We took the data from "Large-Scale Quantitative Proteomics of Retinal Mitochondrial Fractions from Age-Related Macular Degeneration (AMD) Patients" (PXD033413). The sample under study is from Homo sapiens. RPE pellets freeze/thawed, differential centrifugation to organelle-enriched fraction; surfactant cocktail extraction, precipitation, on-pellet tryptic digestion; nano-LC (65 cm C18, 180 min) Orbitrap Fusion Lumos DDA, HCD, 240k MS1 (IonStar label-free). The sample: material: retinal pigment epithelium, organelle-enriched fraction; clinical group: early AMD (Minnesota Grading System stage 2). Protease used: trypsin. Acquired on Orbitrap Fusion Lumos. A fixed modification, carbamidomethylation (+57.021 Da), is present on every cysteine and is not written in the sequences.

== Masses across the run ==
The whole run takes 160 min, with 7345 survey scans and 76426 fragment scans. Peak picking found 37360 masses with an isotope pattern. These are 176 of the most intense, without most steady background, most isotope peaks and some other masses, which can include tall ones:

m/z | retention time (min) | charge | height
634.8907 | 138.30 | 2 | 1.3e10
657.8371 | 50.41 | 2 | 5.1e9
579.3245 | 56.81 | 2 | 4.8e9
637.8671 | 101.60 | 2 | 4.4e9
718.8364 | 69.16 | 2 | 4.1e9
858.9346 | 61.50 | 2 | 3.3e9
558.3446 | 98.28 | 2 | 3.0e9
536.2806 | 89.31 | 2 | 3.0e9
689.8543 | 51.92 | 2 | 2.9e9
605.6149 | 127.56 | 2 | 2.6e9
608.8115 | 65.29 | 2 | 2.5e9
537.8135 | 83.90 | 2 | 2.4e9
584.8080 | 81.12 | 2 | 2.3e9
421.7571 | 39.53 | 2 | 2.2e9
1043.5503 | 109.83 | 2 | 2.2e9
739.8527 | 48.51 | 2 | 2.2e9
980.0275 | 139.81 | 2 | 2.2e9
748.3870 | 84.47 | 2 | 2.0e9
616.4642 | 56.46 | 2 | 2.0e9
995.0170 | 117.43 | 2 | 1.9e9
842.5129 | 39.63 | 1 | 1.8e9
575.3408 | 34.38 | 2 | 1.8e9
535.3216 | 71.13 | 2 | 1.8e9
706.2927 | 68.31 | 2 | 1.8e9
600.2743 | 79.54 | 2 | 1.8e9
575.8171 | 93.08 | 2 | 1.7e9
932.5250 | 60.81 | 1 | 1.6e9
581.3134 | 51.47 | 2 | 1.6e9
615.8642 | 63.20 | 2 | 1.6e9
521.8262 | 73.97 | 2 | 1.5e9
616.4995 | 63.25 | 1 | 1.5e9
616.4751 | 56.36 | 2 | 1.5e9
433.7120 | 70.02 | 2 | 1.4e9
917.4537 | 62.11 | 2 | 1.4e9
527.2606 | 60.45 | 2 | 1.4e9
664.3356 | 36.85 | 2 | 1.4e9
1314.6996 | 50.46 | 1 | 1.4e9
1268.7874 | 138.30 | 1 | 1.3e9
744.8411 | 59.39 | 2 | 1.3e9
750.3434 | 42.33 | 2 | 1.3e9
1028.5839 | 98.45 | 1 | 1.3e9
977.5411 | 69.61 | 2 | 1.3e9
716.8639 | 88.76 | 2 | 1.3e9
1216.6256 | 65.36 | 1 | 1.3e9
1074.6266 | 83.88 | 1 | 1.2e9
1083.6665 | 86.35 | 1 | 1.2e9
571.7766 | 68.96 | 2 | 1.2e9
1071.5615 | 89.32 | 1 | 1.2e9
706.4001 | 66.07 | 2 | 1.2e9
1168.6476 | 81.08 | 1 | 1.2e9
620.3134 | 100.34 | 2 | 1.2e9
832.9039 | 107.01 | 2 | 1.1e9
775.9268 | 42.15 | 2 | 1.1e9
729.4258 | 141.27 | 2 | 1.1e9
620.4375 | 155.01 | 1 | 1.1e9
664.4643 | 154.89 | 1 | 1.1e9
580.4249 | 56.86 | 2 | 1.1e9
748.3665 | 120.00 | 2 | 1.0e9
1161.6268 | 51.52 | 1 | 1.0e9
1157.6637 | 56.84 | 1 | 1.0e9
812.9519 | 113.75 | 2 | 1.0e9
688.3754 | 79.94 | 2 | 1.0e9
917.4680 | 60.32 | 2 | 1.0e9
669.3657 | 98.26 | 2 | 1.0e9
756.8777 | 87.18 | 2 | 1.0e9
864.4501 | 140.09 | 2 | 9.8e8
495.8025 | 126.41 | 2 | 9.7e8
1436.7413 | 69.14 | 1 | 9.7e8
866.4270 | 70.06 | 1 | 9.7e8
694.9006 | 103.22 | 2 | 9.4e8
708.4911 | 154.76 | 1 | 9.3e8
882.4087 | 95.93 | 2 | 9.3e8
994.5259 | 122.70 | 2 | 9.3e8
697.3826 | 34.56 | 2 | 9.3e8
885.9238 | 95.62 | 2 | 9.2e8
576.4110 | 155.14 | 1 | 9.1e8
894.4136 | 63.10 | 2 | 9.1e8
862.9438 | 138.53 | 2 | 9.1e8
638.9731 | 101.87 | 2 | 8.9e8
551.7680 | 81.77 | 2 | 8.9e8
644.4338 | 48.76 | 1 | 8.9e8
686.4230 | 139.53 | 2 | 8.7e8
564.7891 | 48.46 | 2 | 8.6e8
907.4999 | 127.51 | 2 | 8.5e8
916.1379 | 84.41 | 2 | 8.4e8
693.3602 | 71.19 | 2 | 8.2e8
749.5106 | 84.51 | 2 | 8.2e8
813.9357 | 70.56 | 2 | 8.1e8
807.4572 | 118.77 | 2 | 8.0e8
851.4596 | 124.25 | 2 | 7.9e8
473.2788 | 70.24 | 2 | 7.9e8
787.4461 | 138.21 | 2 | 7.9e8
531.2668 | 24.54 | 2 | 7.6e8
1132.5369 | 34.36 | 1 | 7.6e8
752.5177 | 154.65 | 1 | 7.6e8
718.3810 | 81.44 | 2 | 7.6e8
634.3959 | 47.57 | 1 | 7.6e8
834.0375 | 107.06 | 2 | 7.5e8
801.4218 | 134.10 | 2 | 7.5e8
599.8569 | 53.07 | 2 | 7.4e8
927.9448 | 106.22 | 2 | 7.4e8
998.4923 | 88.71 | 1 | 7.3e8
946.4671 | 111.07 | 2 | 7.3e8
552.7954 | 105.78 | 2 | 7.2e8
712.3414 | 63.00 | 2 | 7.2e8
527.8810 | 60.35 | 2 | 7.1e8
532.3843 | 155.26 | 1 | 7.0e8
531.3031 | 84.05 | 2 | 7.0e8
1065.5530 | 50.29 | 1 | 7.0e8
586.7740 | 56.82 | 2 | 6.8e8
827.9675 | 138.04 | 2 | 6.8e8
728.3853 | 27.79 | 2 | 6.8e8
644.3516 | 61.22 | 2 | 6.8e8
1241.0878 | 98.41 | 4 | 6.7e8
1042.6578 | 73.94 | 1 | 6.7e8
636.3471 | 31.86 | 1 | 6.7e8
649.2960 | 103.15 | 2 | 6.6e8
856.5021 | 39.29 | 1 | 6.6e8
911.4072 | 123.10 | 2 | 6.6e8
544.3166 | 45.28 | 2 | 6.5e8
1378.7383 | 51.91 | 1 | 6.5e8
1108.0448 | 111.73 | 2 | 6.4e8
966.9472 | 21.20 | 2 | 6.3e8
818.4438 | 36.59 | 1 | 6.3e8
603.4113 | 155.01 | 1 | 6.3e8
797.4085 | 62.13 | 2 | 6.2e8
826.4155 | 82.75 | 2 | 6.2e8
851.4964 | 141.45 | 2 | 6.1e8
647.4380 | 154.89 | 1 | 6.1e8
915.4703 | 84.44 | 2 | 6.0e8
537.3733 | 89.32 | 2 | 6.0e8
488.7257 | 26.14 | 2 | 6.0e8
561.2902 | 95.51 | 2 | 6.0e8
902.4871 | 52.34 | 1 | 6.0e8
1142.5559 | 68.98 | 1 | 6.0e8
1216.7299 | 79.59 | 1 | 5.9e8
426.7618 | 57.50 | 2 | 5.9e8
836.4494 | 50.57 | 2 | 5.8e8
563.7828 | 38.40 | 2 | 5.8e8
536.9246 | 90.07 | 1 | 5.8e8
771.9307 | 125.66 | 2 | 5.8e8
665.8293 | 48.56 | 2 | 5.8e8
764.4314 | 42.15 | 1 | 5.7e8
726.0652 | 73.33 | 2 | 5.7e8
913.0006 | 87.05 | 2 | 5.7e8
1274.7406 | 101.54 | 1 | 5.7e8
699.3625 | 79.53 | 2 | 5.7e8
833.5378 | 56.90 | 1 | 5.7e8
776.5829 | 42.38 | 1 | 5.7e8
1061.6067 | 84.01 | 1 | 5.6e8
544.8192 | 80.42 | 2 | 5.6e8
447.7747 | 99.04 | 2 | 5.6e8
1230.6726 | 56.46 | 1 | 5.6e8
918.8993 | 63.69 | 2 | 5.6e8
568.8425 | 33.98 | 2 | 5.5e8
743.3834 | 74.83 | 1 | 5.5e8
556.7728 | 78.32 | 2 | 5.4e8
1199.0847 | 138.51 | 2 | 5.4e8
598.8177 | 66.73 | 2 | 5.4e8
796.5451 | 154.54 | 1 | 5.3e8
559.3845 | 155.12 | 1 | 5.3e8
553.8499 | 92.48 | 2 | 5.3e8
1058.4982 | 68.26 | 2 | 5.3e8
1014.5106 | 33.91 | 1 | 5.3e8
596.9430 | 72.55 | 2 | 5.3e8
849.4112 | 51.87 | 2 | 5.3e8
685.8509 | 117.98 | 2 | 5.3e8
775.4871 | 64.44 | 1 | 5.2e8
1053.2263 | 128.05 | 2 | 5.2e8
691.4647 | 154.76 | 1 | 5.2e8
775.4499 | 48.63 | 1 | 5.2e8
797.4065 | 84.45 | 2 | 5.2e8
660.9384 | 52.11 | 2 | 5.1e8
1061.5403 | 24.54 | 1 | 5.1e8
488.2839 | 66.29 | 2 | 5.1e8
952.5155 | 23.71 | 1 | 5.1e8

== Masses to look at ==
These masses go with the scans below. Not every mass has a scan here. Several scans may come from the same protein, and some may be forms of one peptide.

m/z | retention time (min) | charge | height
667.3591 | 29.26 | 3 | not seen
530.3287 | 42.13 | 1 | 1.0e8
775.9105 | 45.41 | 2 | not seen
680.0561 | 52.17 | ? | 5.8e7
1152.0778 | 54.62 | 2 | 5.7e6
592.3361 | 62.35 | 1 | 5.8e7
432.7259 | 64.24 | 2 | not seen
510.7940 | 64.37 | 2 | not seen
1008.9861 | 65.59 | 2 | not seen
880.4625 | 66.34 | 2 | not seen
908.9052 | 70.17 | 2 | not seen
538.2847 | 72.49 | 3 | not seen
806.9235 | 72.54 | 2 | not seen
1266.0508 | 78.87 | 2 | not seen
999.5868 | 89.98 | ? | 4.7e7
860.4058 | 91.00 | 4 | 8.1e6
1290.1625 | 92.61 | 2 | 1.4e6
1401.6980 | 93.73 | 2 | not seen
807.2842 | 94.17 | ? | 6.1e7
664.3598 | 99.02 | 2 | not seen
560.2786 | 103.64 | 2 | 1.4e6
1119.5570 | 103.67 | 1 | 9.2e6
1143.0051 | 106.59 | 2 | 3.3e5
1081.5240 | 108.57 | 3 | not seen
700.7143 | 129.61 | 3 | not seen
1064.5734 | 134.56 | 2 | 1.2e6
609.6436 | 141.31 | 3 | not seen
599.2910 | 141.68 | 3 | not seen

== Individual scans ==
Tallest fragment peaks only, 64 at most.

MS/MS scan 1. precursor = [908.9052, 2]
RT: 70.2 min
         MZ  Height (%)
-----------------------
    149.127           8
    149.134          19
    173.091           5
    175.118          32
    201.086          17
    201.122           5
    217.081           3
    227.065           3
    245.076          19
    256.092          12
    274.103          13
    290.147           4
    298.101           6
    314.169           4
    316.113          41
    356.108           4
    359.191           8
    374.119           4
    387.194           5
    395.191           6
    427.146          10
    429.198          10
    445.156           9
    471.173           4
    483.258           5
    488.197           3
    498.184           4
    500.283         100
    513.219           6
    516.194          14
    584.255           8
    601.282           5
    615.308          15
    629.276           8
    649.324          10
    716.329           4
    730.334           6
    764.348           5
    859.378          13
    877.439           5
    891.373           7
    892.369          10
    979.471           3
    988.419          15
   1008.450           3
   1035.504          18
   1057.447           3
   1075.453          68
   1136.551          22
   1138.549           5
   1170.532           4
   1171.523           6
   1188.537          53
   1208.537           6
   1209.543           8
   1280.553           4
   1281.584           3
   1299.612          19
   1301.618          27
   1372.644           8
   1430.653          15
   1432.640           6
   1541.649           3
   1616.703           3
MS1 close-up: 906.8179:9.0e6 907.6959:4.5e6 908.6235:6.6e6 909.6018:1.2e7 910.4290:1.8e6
Peak identities: 175.12 -> y1+, 290.15 -> y2+, 500.28 -> y4+, 615.31 -> y5+, 730.33 -> y6+, 859.38 -> y7+, 988.42 -> y8+, 1075.45 -> y9+, 1188.54 -> y10+, 1301.62 -> y11+, 1372.64 -> y12+, 201.09 -> b2+, 316.11 -> b3+, 445.16 -> b4+, 516.19 -> b5+, 629.28 -> b6+, 483.26 -> y4-NH3+, 1057.45 -> y9-H2O+, 1170.53 -> y10-H2O+, 298.10 -> b3-H2O+, 427.15 -> b4-H2O+, 498.18 -> b5-H2O+, 173.09 -> a2+, 488.20 -> a5+, 601.28 -> a6+, 201.12 -> internal LS, 217.08 -> internal SE, 227.07 -> internal ED-H2O, 245.08 -> internal ED, 314.17 -> internal EAL, 356.11 -> internal EDE-H2O, 374.12 -> internal EDE, 429.20 -> internal DEAL
Rank 1: AEDEALLSEEDDPIDR
Conf.: near certain
Other contenders: nothing close
Protein: Neurogenic locus notch homolog protein 2 (NOTCH2, Q04721)

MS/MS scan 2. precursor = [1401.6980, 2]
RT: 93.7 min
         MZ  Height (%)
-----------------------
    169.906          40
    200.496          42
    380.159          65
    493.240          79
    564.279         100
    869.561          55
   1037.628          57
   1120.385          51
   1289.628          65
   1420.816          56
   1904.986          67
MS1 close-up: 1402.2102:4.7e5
Peak identities: 869.56 -> y8+, 1904.99 -> y18+, 380.16 -> b4+, 493.24 -> b5+, 564.28 -> b6+
Rank 1: (pyro)-QNPGLAYGNPYSGIQESSSPSPLSIKK
Conf.: toss-up
Other contenders: nothing close
Protein: Calcium-binding and coiled-coil domain-containing protein 2 (CALCOCO2, Q13137), if the peptide is right

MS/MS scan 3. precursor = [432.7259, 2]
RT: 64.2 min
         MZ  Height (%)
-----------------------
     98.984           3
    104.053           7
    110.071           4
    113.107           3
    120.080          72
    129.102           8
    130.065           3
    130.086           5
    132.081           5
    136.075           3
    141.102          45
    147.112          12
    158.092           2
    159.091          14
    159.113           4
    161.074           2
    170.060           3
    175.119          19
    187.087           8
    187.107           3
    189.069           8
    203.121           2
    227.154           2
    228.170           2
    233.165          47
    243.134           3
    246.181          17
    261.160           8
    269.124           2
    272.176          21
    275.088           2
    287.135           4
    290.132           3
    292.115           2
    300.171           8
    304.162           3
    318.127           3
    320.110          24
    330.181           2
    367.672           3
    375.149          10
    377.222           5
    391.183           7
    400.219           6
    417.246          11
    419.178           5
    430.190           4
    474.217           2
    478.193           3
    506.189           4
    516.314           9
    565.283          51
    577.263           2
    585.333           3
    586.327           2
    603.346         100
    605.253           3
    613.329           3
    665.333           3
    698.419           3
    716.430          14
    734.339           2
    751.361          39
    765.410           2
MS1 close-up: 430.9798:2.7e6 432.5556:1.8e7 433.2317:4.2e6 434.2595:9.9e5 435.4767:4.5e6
Peak identities: 147.11 -> y1+, 246.18 -> y2+, 377.22 -> y3+, 565.28 -> y5+, 751.36 -> y6+, 300.17 -> b2+, 129.10 -> y1-H2O+, 130.09 -> y1-NH3+, 228.17 -> y2-H2O+, 734.34 -> y6-NH3+, 367.67 -> y6-NH3++, 272.18 -> a2+, 320.11 -> internal MGM, 375.15 -> internal WMG, 419.18 -> internal MGMV, 506.19 -> internal WMGM, 104.05 -> immonium M, 159.09 -> immonium W
Rank 1: IWMGMVK
Conf.: near certain
Other contenders: nothing close
Protein: Carnitine O-palmitoyltransferase 1, liver isoform (CPT1A, P50416)
Probable second peptide in the scan: FLSVLER (2+), giving 175.12 -> y1+, 261.16 -> b2+, 304.16 -> y2+, 417.25 -> y3+, 516.31 -> y4+, 603.35 -> y5+, 716.43 -> y6+

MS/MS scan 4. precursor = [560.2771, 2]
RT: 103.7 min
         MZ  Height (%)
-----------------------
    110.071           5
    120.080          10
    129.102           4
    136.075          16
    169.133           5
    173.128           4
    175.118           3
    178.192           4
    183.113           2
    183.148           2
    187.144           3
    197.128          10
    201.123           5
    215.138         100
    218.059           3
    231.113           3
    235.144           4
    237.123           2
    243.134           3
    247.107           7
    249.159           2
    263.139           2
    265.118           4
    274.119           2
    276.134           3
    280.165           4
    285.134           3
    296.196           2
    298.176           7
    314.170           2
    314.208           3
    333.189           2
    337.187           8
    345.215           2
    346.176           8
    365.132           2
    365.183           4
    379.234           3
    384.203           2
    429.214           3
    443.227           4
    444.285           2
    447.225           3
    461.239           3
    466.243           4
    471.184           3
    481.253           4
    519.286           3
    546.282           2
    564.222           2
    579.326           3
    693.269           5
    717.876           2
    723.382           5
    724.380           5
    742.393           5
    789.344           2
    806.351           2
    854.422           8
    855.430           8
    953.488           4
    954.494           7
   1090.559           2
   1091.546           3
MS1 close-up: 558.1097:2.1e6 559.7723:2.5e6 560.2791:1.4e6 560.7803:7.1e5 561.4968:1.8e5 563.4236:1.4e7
Peak identities: 215.14 -> y2+, 314.21 -> y3+, 218.06 -> b2+, 365.13 -> b3+, 564.22 -> b5+, 693.27 -> b6+, 806.35 -> b7+, 197.13 -> y2-H2O+, 296.20 -> y3-H2O+, 314.17 -> internal AEI, 120.08 -> immonium F
Rank 1: GCFQAEIVPV
Conf.: near certain
Other contenders: nothing close
Protein: 3-ketoacyl-CoA thiolase, peroxisomal (ACAA1, P09110)

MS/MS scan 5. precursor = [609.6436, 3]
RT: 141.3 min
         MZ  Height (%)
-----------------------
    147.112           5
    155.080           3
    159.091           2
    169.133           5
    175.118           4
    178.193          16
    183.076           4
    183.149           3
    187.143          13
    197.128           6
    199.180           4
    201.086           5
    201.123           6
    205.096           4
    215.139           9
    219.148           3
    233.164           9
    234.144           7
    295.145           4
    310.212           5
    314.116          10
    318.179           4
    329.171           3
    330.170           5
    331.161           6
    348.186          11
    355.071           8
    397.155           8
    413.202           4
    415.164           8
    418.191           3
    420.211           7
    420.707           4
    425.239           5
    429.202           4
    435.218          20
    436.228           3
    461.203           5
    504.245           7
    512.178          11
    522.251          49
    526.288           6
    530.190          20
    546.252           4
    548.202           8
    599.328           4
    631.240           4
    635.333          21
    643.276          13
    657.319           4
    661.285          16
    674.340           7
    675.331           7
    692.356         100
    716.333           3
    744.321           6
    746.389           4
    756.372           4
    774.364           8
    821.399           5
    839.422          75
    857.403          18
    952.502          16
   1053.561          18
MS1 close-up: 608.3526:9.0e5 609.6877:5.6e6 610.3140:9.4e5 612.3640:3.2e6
Peak identities: 147.11 -> y1+, 234.14 -> y2+, 348.19 -> y3+, 435.22 -> y4+, 522.25 -> y5+, 635.33 -> y6+, 692.36 -> y7+, 839.42 -> y8+, 420.21 -> y8++, 952.50 -> y9+, 1053.56 -> y10+, 201.09 -> b2+, 548.20 -> b5+, 661.29 -> b6+, 774.36 -> b7+, 331.16 -> y3-NH3+, 418.19 -> y4-NH3+, 504.25 -> y5-H2O+, 674.34 -> y7-H2O+, 675.33 -> y7-NH3+, 183.08 -> b2-H2O+, 314.12 -> b3-H2O+, 415.16 -> b4-H2O+, 530.19 -> b5-H2O+, 643.28 -> b6-H2O+, 857.40 -> b8-H2O+, 187.14 -> internal IT-CO, 197.13 -> internal IT-H2O, 201.12 -> internal LS, 205.10 -> internal FG, 215.14 -> internal IT, 318.18 -> internal LFG, 461.20 -> internal MTDI
Rank 1: EAMTDIITLFGLSSNSK
Conf.: near certain
Other contenders: nothing close
Protein: Carnitine O-palmitoyltransferase 1, liver isoform (CPT1A, P50416)

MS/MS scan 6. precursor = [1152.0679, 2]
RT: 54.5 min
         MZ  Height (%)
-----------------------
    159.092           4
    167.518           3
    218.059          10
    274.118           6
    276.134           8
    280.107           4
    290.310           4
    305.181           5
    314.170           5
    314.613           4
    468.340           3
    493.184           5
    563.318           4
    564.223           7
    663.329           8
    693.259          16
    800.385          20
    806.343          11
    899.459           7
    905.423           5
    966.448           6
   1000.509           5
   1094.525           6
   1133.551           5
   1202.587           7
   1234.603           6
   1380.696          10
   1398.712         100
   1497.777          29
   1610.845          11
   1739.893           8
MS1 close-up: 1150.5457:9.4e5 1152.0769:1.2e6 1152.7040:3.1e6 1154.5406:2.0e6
Against scan 4, this peptide measures about 1183.58 Da heavier. Recurring here: scan 4's b2+, b5+, b6+ and b7+. Moved by the same mass: scan 4's y2+ to 1398.71 (y13+ here), y3+ to 1497.78 (y14+ here).
Peak identities: 305.18 -> y3+, 663.33 -> y6+, 800.39 -> y7+, 899.46 -> y8+, 1000.51 -> y9+, 1398.71 -> y13+, 1497.78 -> y14+, 1610.85 -> y15+, 1739.89 -> y16+, 218.06 -> b2+, 493.18 -> b4+, 564.22 -> b5+, 693.26 -> b6+, 806.34 -> b7+, 905.42 -> b8+, 1202.59 -> b11+, 1380.70 -> y13-H2O+, 276.13 -> internal FQ, 314.17 -> internal AEI
Rank 1: GCFQAEIVPVTTTVHDDKGTK
Conf.: near certain
Other contenders: nothing close
Protein: 3-ketoacyl-CoA thiolase, peroxisomal (ACAA1, P09110)

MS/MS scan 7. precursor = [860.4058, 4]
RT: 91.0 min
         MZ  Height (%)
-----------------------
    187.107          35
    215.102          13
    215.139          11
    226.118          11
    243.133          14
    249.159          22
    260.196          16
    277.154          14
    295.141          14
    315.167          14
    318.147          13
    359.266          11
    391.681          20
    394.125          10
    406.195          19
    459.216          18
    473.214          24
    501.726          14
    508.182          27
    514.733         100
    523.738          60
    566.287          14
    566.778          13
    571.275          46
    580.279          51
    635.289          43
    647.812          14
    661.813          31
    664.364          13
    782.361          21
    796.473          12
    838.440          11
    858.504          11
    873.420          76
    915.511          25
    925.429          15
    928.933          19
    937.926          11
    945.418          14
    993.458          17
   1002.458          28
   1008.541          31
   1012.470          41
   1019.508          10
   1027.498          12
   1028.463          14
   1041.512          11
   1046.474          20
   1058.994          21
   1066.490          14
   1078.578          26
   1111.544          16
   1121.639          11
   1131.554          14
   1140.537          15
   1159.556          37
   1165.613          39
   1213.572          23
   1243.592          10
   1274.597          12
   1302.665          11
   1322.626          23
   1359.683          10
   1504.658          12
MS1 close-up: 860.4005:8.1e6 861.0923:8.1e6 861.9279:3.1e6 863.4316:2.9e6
Peak identities: 260.20 -> y2+, 359.27 -> y3+, 858.50 -> y8+, 915.51 -> y9+, 1078.58 -> y10+, 1165.61 -> y11+, 1302.67 -> y12+, 1359.68 -> y13+, 873.42 -> y17++, 937.93 -> y18++, 1002.46 -> y19++, 1058.99 -> y20++, 1140.54 -> y21++, 635.29 -> b5+, 318.15 -> b5++, 782.36 -> b6+, 391.68 -> b6++, 945.42 -> b7+, 473.21 -> b7++, 1046.47 -> b8+, 523.74 -> b8++, 1159.56 -> b9+, 580.28 -> b9++, 1322.63 -> b10+, 661.81 -> b10++, 928.93 -> y18-H2O++, 993.46 -> y19-H2O++, 1028.46 -> b8-H2O+, 514.73 -> b8-H2O++, 571.28 -> b9-H2O++, 1131.55 -> a9+, 187.11 -> internal VS, 215.14 -> internal TL, 243.13 -> internal LE, 249.16 -> internal LY-CO, 277.15 -> internal LY, 406.20 -> internal YLE
Rank 1: DERPHFYTLYLEEPDSSGHSYGPVSSEVIK
Conf.: near certain
Other contenders: nothing close
Protein: Ectonucleotide pyrophosphatase/phosphodiesterase family member 1 (ENPP1, P22413)

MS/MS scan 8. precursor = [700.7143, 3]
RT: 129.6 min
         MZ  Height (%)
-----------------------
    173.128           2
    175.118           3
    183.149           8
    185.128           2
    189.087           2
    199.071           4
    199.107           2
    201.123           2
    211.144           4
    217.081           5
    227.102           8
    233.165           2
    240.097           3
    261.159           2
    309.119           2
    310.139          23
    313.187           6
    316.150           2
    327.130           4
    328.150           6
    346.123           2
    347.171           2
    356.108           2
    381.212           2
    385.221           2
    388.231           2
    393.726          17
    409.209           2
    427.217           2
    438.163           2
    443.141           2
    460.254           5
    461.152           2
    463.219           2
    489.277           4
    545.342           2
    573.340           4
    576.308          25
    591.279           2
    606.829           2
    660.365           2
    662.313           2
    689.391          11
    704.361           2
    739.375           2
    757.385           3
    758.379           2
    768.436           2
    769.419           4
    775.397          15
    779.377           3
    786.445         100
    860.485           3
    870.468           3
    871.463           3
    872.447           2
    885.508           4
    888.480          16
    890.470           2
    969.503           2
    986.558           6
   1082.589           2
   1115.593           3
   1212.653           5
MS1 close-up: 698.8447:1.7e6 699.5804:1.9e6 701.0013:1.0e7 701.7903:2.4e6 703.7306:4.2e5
Peak identities: 175.12 -> y1+, 388.23 -> y3+, 489.28 -> y4+, 576.31 -> y5+, 689.39 -> y6+, 786.45 -> y7+, 393.73 -> y7++, 885.51 -> y8+, 986.56 -> y9+, 1115.59 -> y10+, 1212.65 -> y11+, 606.83 -> y11++, 185.13 -> b2+, 313.19 -> b3+, 460.25 -> b4+, 573.34 -> b5+, 660.37 -> b6+, 775.40 -> b7+, 888.48 -> b8+, 768.44 -> y7-H2O+, 769.42 -> y7-NH3+, 757.39 -> b7-H2O+, 870.47 -> b8-H2O+, 545.34 -> a5+, 860.49 -> a8+, 173.13 -> internal LS-CO, 183.15 -> internal IP-CO, 189.09 -> internal ST, 199.11 -> internal PE-CO, 201.12 -> internal LS, 211.14 -> internal IP, 227.10 -> internal PE, 233.17 -> internal FL-CO, 261.16 -> internal FL, 310.14 -> internal PET-H2O, 316.15 -> internal LSD, 328.15 -> internal PET, 347.17 -> internal AQF, 427.22 -> internal PETV, 463.22 -> internal FLSD, 871.46 -> b8-H2O+ M+1
Rank 1: IAQFLSDIPETVPLSTVNR
Conf.: near certain
Other contenders: nothing close
Protein: 3-ketoacyl-CoA thiolase, peroxisomal (ACAA1, P09110)

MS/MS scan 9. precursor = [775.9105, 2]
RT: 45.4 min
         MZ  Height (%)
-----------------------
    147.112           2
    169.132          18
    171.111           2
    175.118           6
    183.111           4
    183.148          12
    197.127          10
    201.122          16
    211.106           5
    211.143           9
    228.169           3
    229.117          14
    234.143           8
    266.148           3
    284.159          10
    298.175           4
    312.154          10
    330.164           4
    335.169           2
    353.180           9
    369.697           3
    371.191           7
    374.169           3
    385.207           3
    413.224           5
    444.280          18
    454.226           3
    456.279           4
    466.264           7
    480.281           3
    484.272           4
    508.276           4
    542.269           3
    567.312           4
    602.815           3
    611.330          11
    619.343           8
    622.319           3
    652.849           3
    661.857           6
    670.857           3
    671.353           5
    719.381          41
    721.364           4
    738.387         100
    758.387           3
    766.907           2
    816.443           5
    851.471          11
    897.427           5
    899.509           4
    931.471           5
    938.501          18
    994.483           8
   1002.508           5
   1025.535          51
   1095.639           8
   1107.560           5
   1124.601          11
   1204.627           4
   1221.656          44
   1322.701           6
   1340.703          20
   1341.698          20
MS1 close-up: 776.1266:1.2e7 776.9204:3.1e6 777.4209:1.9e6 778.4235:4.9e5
Peak identities: 175.12 -> y1+, 413.22 -> y3+, 542.27 -> y4+, 738.39 -> y6+, 851.47 -> y7+, 938.50 -> y8+, 1025.54 -> y9+, 1124.60 -> y10+, 1221.66 -> y11+, 611.33 -> y11++, 1322.70 -> y12+, 661.86 -> y12++, 229.12 -> b2+, 330.16 -> b3+, 721.36 -> y6-NH3+, 1204.63 -> y11-NH3+, 602.82 -> y11-NH3++, 652.85 -> y12-H2O++, 211.11 -> b2-H2O+, 312.15 -> b3-H2O+, 508.28 -> b5-H2O+, 201.12 -> a2+, 766.91 -> parent-H2O++, 169.13 -> internal PV-CO, 197.13 -> internal PV, 266.15 -> internal PVS-H2O, 284.16 -> internal PVS, 298.18 -> internal VTP, 371.19 -> internal PVSS, 385.21 -> internal TPVS, 484.27 -> internal PVSSI
Rank 1: EVTPVSSIPVETHR
Conf.: near certain
Other contenders: nothing close
Protein: Endoplasmic reticulum transmembrane helix translocase (ATP13A1, Q9HD20)
Probable second peptide in the scan: IPPLQADKEDPISK (2+), giving 147.11 -> y1+, 211.14 -> b2+, 234.14 -> y2+, 444.28 -> y4+, 816.44 -> y7+, 931.47 -> y8+, 1002.51 -> y9+, 1107.56 -> b10+, 1340.70 -> y12+

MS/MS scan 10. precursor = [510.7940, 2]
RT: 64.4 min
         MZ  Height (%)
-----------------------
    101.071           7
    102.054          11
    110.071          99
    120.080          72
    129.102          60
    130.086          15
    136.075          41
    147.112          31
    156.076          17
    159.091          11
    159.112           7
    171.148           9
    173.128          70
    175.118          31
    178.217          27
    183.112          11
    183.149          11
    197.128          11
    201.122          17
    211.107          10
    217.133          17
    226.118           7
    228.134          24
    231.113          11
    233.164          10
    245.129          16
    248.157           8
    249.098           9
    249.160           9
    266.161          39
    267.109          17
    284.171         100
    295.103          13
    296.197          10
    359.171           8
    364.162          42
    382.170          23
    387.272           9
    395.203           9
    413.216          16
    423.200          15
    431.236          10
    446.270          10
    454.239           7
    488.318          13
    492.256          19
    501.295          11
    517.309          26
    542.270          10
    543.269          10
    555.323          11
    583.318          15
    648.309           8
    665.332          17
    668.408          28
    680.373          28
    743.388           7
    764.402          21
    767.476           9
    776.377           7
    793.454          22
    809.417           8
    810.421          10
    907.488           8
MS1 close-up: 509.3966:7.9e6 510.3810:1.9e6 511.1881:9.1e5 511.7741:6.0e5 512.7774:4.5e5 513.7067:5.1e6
Peak identities: 175.12 -> y1+, 446.27 -> y4+, 517.31 -> y5+, 680.37 -> y6+, 793.45 -> y7+, 907.49 -> y8+, 228.13 -> b2+, 211.11 -> b2-NH3+, 136.08 -> immonium Y
Rank 1: LNLYAASLR
Conf.: near certain
Other contenders: nothing close
Protein: Golgi-specific brefeldin A-resistance guanine nucleotide exchange factor 1 (GBF1, Q92538)

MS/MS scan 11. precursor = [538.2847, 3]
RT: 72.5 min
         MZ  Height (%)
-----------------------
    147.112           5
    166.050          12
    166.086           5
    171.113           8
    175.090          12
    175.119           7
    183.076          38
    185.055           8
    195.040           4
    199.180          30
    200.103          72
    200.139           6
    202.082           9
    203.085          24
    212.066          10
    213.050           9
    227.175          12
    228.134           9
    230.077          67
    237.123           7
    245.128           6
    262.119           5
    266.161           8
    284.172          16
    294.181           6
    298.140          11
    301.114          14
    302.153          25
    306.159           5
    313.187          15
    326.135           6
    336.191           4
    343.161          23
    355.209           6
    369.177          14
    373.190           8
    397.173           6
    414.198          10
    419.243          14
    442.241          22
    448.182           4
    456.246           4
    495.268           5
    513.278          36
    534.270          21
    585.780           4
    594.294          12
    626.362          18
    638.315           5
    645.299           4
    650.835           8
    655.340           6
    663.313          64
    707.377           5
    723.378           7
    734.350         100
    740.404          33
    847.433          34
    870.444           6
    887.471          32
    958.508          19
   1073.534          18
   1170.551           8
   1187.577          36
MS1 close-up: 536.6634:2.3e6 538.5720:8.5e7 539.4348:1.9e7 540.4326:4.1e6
Peak identities: 147.11 -> y1+, 284.17 -> y2+, 355.21 -> y3+, 442.24 -> y4+, 513.28 -> y5+, 626.36 -> y6+, 740.40 -> y7+, 887.47 -> y8+, 958.51 -> y9+, 1073.53 -> y10+, 1187.58 -> y11+, 594.29 -> y11++, 650.84 -> y12++, 707.38 -> y13++, 200.10 -> b2+, 313.19 -> b3+, 655.34 -> b6+, 266.16 -> y2-H2O+, 495.27 -> y5-H2O+, 723.38 -> y7-NH3+, 870.44 -> y8-NH3+, 1170.55 -> y11-NH3+, 585.78 -> y11-NH3++, 183.08 -> b2-NH3+, 638.32 -> b6-NH3+, 199.18 -> internal II-CO, 200.14 -> internal IN-CO, 227.18 -> internal II, 228.13 -> internal IN, 262.12 -> internal FN, 301.11 -> internal NDA, 448.18 -> internal NDAF, 456.25 -> internal IIND
Rank 1: AQIINDAFNLASAHK
Conf.: near certain
Other contenders: nothing close
Protein: Aminopeptidase N (ANPEP, P15144)
Probable second peptide in the scan: DNLAEDIMR (2+), giving 175.12 -> y1+, 230.08 -> b2+, 306.16 -> y2+, 343.16 -> b3+, 414.20 -> b4+, 419.24 -> y3+, 534.27 -> y4+, 663.31 -> y5+, 734.35 -> y6+, 847.43 -> y7+

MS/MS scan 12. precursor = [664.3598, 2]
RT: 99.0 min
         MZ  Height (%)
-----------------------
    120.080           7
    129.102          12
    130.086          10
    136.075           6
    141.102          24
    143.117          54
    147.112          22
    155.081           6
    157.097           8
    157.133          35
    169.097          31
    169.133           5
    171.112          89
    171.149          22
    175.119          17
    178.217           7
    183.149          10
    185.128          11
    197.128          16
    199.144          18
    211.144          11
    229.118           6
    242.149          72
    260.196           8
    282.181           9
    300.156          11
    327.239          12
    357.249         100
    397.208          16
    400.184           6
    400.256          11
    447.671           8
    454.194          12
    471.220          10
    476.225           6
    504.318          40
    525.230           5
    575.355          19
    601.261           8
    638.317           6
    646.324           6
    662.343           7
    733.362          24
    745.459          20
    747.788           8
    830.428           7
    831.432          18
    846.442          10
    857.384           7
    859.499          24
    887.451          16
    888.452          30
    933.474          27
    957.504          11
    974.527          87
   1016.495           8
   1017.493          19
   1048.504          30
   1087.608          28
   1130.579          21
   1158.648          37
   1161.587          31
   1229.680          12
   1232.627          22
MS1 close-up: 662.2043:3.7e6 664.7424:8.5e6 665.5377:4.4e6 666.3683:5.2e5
Peak identities: 175.12 -> y1+, 662.34 -> y5+, 830.43 -> y7+, 887.45 -> y8+, 1016.50 -> y9+, 199.14 -> b2+, 171.15 -> a2+, 120.08 -> immonium F
Rank 1: VVLEGPAPWGFR
Conf.: very likely
Other contenders: nothing close
Protein: PDZ and LIM domain protein 7 (PDLIM7, Q9NR12)
Probable second peptide in the scan: VAAIDNGLAFPLK (2+), giving 147.11 -> y1+, 171.11 -> b2+, 242.15 -> b3+, 260.20 -> y2+, 357.25 -> y3+, 504.32 -> y4+, 575.36 -> y5+, 745.46 -> y7+, 859.50 -> y8+, 974.53 -> y9+, 1087.61 -> y10+, 1158.65 -> y11+, 1229.68 -> y12+

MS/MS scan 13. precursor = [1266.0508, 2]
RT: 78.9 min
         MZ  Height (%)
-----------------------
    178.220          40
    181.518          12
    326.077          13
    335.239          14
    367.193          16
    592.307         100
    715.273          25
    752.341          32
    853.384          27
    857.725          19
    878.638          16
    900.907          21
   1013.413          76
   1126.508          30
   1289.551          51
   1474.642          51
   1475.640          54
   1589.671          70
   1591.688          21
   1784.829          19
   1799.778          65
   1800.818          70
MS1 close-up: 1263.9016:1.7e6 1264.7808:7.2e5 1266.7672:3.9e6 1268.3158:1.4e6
Peak identities: 367.19 -> y3+, 592.31 -> y5+, 752.34 -> y6+, 853.38 -> y7+, 1013.41 -> y8+, 1126.51 -> y9+, 1289.55 -> y10+, 1474.64 -> y12+, 1589.67 -> y13+, 1799.78 -> y15+, 715.27 -> b7-NH3+, 1475.64 -> y12+ M+1
Rank 1: GALCDTNPLN(deam)GQYICTCPQGYK
Conf.: very likely
Other contenders: nothing close
Protein: Neurogenic locus notch homolog protein 2 (NOTCH2, Q04721)

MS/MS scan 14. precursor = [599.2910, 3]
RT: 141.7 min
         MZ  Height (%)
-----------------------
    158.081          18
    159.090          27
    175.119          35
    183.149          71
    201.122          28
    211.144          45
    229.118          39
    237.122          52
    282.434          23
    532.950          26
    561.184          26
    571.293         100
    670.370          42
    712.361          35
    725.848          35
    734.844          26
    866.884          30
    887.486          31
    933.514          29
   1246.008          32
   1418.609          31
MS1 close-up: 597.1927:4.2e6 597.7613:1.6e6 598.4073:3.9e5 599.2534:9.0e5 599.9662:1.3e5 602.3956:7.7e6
Peak identities: no ion series assigned
Rank 1: no confident match

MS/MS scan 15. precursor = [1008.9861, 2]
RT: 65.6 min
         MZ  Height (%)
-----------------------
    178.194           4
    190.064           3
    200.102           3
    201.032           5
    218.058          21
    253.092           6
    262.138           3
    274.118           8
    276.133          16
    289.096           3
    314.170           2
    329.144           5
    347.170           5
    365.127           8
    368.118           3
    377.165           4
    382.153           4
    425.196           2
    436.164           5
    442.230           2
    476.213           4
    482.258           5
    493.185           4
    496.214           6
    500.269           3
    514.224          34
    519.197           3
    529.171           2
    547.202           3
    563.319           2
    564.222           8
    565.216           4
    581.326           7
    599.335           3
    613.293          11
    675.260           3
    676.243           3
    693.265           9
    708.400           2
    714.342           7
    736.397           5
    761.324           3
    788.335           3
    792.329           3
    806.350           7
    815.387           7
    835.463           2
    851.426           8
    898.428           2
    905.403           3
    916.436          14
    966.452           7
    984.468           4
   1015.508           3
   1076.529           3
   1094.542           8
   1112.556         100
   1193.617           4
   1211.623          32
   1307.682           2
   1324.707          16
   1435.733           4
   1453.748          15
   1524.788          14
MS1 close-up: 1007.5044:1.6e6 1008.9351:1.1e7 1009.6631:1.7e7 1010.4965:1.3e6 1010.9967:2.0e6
Against scan 6, the neutral mass is about 286.16 Da lighter. Recurring here: scan 6's b2+, b4+, b5+, b6+ and b7+. Moved by the same mass: that scan's y6+ to 377.17 (y3+ here), y7+ to 514.22 (y4+ here), y8+ to 613.29 (y5+ here), y9+ to 714.34 (y6+ here), y13+ to 1112.56 (y10+ here).
Peak identities: 262.14 -> y2+, 377.17 -> y3+, 514.22 -> y4+, 613.29 -> y5+, 714.34 -> y6+, 815.39 -> y7+, 916.44 -> y8+, 1015.51 -> y9+, 1112.56 -> y10+, 1211.62 -> y11+, 1324.71 -> y12+, 1453.75 -> y13+, 1524.79 -> y14+, 218.06 -> b2+, 365.13 -> b3+, 493.19 -> b4+, 564.22 -> b5+, 693.27 -> b6+, 806.35 -> b7+, 496.21 -> y4-H2O+, 898.43 -> y8-H2O+, 1094.54 -> y10-H2O+, 1193.62 -> y11-H2O+, 1307.68 -> y12-NH3+, 1435.73 -> y13-H2O+, 675.26 -> b6-H2O+, 676.24 -> b6-NH3+, 788.34 -> b7-H2O+, 190.06 -> a2+, 200.10 -> internal QA, 253.09 -> internal HD, 276.13 -> internal FQ, 314.17 -> internal AEI, 329.14 -> internal QAE, 347.17 -> internal FQA, 368.12 -> internal HDD, 436.16 -> internal CFQ, 442.23 -> internal QAEI, 476.21 -> internal FQAE, 500.27 -> internal PVTTT, 599.34 -> internal PVTTTV
Rank 1: GCFQAEIVPVTTTVHDDK
Conf.: near certain
Other contenders: nothing close
Protein: 3-ketoacyl-CoA thiolase, peroxisomal (ACAA1, P09110)

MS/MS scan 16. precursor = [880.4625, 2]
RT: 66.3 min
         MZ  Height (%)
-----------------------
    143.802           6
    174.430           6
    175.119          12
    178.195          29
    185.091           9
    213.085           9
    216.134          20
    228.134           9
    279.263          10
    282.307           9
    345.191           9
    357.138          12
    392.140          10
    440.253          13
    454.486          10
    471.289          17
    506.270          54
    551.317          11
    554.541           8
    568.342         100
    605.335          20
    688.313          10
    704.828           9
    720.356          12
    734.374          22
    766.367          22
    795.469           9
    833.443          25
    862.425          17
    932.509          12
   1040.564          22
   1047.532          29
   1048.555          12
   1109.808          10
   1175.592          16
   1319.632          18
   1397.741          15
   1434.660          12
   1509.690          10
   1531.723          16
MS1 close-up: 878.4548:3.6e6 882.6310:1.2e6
Peak identities: 471.29 -> y4+, 568.34 -> y5+, 795.47 -> y7+, 1040.56 -> y10+, 1397.74 -> y13+, 216.13 -> b2+, 720.36 -> b6+, 551.32 -> y5-NH3+, 345.19 -> b3-H2O+
Rank 1: SKFDELSASNLPPNLK
Conf.: very likely
Other contenders: nothing close
Protein: Large ribosomal subunit protein mL50 (MRPL50, Q8N5N7)

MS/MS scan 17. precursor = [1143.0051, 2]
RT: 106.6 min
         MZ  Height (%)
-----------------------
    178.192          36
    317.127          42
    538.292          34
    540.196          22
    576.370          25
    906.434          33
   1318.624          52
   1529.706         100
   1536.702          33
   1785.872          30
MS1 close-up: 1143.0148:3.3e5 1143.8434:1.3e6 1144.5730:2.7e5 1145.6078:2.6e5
Peak identities: 906.43 -> y8+, 1318.62 -> y11+, 1529.71 -> y13+, 317.13 -> b3+
Rank 1: MGQYEFPNPEWSEVSEEVK
Conf.: toss-up
Other contenders: nothing close
Protein: MAP kinase-activated protein kinase 2 (MAPKAPK2, P49137), if the peptide is right

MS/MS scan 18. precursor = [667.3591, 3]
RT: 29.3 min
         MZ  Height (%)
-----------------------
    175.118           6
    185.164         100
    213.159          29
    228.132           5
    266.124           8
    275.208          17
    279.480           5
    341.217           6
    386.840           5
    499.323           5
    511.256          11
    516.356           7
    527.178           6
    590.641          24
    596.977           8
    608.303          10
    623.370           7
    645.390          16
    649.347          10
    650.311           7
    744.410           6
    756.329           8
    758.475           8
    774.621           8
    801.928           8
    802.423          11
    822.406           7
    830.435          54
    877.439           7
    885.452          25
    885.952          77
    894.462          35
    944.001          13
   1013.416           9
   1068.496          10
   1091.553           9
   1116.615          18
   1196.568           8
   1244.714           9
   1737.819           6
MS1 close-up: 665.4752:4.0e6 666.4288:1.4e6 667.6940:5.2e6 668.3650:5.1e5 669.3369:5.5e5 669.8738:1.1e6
Peak identities: 275.21 -> y2+, 516.36 -> y4+, 645.39 -> y5+, 758.48 -> y6+, 1116.62 -> y9+, 1244.71 -> y10+, 744.41 -> y12++, 801.93 -> y13++, 830.44 -> y14++, 894.46 -> y15++, 944.00 -> y16++, 213.16 -> b2+, 341.22 -> b3+, 499.32 -> y4-NH3+, 885.45 -> y15-H2O++, 885.95 -> y15-NH3++, 185.16 -> a2+, 228.13 -> internal VQ, 802.42 -> y13++ M+1
Rank 1: LVQGDQDKTEQLEQLKK
Conf.: near certain
Other contenders: nothing close
Protein: Calcium-binding and coiled-coil domain-containing protein 2 (CALCOCO2, Q13137)

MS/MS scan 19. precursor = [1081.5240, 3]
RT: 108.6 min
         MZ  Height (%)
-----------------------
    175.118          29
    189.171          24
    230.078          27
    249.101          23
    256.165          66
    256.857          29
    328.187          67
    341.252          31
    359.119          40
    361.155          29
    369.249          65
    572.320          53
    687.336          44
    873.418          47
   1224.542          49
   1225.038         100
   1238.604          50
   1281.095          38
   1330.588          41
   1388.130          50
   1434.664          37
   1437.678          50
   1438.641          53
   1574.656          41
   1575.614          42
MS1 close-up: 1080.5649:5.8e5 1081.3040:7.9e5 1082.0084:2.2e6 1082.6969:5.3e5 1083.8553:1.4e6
Peak identities: 175.12 -> y1+, 572.32 -> y5+, 687.34 -> y6+, 873.42 -> y8+, 1224.54 -> y23++, 1281.10 -> y24++, 1388.13 -> y26++, 1437.68 -> y27++, 256.17 -> b3+, 369.25 -> b4+, 341.25 -> a4+, 328.19 -> internal IVD, 1225.04 -> y23++ M+1
Rank 1: VGVIVDVLSDTASN(-nh3)HNGFPVVEHADDTQPAR
Conf.: long shot
Other contenders: VGVIVDVLSDTASNHN(-nh3)GFPVVEHADDTQPAR (long shot)
The peaks do not settle the modification site.
Protein: H(+)/Cl(-) exchange transporter 7 (CLCN7, P51798), if the peptide is right

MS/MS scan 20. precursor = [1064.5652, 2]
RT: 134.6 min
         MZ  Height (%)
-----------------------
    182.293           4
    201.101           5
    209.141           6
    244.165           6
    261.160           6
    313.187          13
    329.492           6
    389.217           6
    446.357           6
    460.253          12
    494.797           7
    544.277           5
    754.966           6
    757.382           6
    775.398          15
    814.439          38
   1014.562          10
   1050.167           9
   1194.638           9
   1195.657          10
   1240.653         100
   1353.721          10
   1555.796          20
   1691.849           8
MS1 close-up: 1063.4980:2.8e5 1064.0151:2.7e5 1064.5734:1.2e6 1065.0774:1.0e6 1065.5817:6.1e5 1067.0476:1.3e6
Peak identities: 814.44 -> y7+, 1014.56 -> y9+, 1240.65 -> y11+, 1555.80 -> y14+, 313.19 -> b3+, 460.25 -> b4+, 775.40 -> b7+, 757.38 -> b7-H2O+, 261.16 -> internal FL, 389.22 -> internal QFL
Rank 1: IAQFLSDIPETVPLS(fo)TVNR
Conf.: long shot
Other contenders: IAQFLSDIPETVPLST(fo)VNR (long shot)
The peaks do not settle the modification site.
Protein: 3-ketoacyl-CoA thiolase, peroxisomal (ACAA1, P09110), if the peptide is right

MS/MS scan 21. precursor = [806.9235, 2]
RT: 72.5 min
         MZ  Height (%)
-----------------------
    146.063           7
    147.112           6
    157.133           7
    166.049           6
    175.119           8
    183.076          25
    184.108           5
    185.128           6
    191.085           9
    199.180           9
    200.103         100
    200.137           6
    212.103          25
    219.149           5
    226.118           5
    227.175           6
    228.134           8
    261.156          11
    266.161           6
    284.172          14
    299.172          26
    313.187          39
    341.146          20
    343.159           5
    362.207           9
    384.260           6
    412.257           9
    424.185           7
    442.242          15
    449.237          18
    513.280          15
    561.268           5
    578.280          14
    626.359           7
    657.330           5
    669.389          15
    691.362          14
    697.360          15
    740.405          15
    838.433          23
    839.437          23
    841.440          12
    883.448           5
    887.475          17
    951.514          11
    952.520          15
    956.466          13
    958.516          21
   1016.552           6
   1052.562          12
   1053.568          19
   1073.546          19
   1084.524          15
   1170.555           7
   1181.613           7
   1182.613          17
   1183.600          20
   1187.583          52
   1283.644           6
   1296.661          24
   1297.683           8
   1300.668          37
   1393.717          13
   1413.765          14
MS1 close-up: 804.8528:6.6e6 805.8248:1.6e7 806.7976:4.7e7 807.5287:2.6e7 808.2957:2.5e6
The same neutral mass as scan 11, in a different charge state and at about the same time. Recurring here: scan 11's y4+, y5+, y6+, y7+, y8+, y9+, y10+ and y11+.
Peak identities: 147.11 -> y1+, 284.17 -> y2+, 442.24 -> y4+, 513.28 -> y5+, 626.36 -> y6+, 740.41 -> y7+, 887.48 -> y8+, 958.52 -> y9+, 1073.55 -> y10+, 1187.58 -> y11+, 1300.67 -> y12+, 1413.77 -> y13+, 200.10 -> b2+, 313.19 -> b3+, 266.16 -> y2-H2O+, 1170.56 -> y11-NH3+, 1283.64 -> y12-NH3+, 183.08 -> b2-NH3+, 157.13 -> internal LA-CO, 185.13 -> internal LA, 199.18 -> internal II-CO, 227.18 -> internal II, 228.13 -> internal IN, 299.17 -> internal NLA
Rank 1: AQIINDAFNLASAHK
Conf.: near certain
Other contenders: nothing close
Protein: Aminopeptidase N (ANPEP, P15144)
Probable second peptide in the scan: MSPNETLFLESTNK (2+), giving 261.16 -> y2+, 362.21 -> y3+, 449.24 -> y4+, 578.28 -> y5+, 691.36 -> y6+, 838.43 -> y7+, 951.51 -> y8+, 1052.56 -> y9+, 1181.61 -> y10+

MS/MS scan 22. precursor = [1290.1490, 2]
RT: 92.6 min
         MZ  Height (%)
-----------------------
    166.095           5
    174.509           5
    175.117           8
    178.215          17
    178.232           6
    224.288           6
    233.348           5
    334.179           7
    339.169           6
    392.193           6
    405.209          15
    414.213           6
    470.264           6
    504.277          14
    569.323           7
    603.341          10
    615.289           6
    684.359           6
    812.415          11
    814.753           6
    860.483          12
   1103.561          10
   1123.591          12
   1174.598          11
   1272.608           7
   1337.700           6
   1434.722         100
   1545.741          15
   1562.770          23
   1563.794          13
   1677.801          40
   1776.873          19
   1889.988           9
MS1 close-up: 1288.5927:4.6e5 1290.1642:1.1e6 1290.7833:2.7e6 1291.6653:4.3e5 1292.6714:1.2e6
Peak identities: 175.12 -> y1+, 405.21 -> y3+, 504.28 -> y4+, 603.34 -> y5+, 860.48 -> y8+, 1103.56 -> y10+, 1174.60 -> y11+, 1434.72 -> y13+, 1562.77 -> y14+, 1677.80 -> y15+, 1889.99 -> y17+, 334.18 -> b3+, 1776.87 -> b17+, 1545.74 -> y14-NH3+
Rank 1: VYAPASTLVDQPYANEGTVVVTER
Conf.: near certain
Other contenders: nothing close
Protein: Desmoglein-2 (DSG2, Q14126)

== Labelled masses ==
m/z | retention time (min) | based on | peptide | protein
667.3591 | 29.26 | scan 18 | LVQGDQDKTEQLEQLKK | CALCOCO2
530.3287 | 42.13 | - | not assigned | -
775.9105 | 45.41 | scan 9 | EVTPVSSIPVETHR | ATP13A1
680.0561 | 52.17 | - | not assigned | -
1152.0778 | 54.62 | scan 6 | GCFQAEIVPVTTTVHDDKGTK | ACAA1
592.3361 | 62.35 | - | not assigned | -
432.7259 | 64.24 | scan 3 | IWMGMVK | CPT1A
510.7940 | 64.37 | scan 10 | LNLYAASLR | GBF1
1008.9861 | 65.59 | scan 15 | GCFQAEIVPVTTTVHDDK | ACAA1
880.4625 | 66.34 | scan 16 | SKFDELSASNLPPNLK | MRPL50
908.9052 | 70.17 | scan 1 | AEDEALLSEEDDPIDR | NOTCH2
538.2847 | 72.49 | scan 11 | AQIINDAFNLASAHK | ANPEP
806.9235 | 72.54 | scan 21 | AQIINDAFNLASAHK | ANPEP
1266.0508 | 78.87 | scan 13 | GALCDTNPLN(deam)GQYICTCPQGYK | NOTCH2
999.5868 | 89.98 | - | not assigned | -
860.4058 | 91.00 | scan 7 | DERPHFYTLYLEEPDSSGHSYGPVSSEVIK | ENPP1
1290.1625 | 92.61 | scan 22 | VYAPASTLVDQPYANEGTVVVTER | DSG2
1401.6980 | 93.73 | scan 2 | (pyro)-QNPGLAYGNPYSGIQESSSPSPLSIKK (uncertain) | CALCOCO2, if the peptide is right
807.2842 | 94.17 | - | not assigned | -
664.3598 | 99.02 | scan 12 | VVLEGPAPWGFR | PDLIM7
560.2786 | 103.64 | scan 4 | GCFQAEIVPV | ACAA1
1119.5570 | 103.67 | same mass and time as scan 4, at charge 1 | GCFQAEIVPV | ACAA1
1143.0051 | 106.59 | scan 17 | MGQYEFPNPEWSEVSEEVK (uncertain) | MAPKAPK2, if the peptide is right
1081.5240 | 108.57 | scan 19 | VGVIVDVLSDTASN(-nh3)HNGFPVVEHADDTQPAR (only a guess) | CLCN7, if the peptide is right
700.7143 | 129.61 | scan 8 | IAQFLSDIPETVPLSTVNR | ACAA1
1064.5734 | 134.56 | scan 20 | IAQFLSDIPETVPLS(fo)TVNR (only a guess) | ACAA1, if the peptide is right
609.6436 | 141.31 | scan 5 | EAMTDIITLFGLSSNSK | CPT1A
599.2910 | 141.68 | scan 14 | not assigned | -

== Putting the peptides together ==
- Scans 1 and 13: 2 peptides of Neurogenic locus notch homolog protein 2 (NOTCH2, Q04721). These scans cover residues 387-408 and 1771-1786 of its 2471 residues.
- Scans 3 and 5: 2 peptides of Carnitine O-palmitoyltransferase 1, liver isoform (CPT1A, P50416). These scans cover residues 149-155 and 756-772 of its 773 residues.
- Scans 4, 6, 8 and 15: 4 peptides of 3-ketoacyl-CoA thiolase, peroxisomal (ACAA1, P09110). These scans cover residues 103-121 and 217-237 of its 424 residues. Scan 20 may belong here too.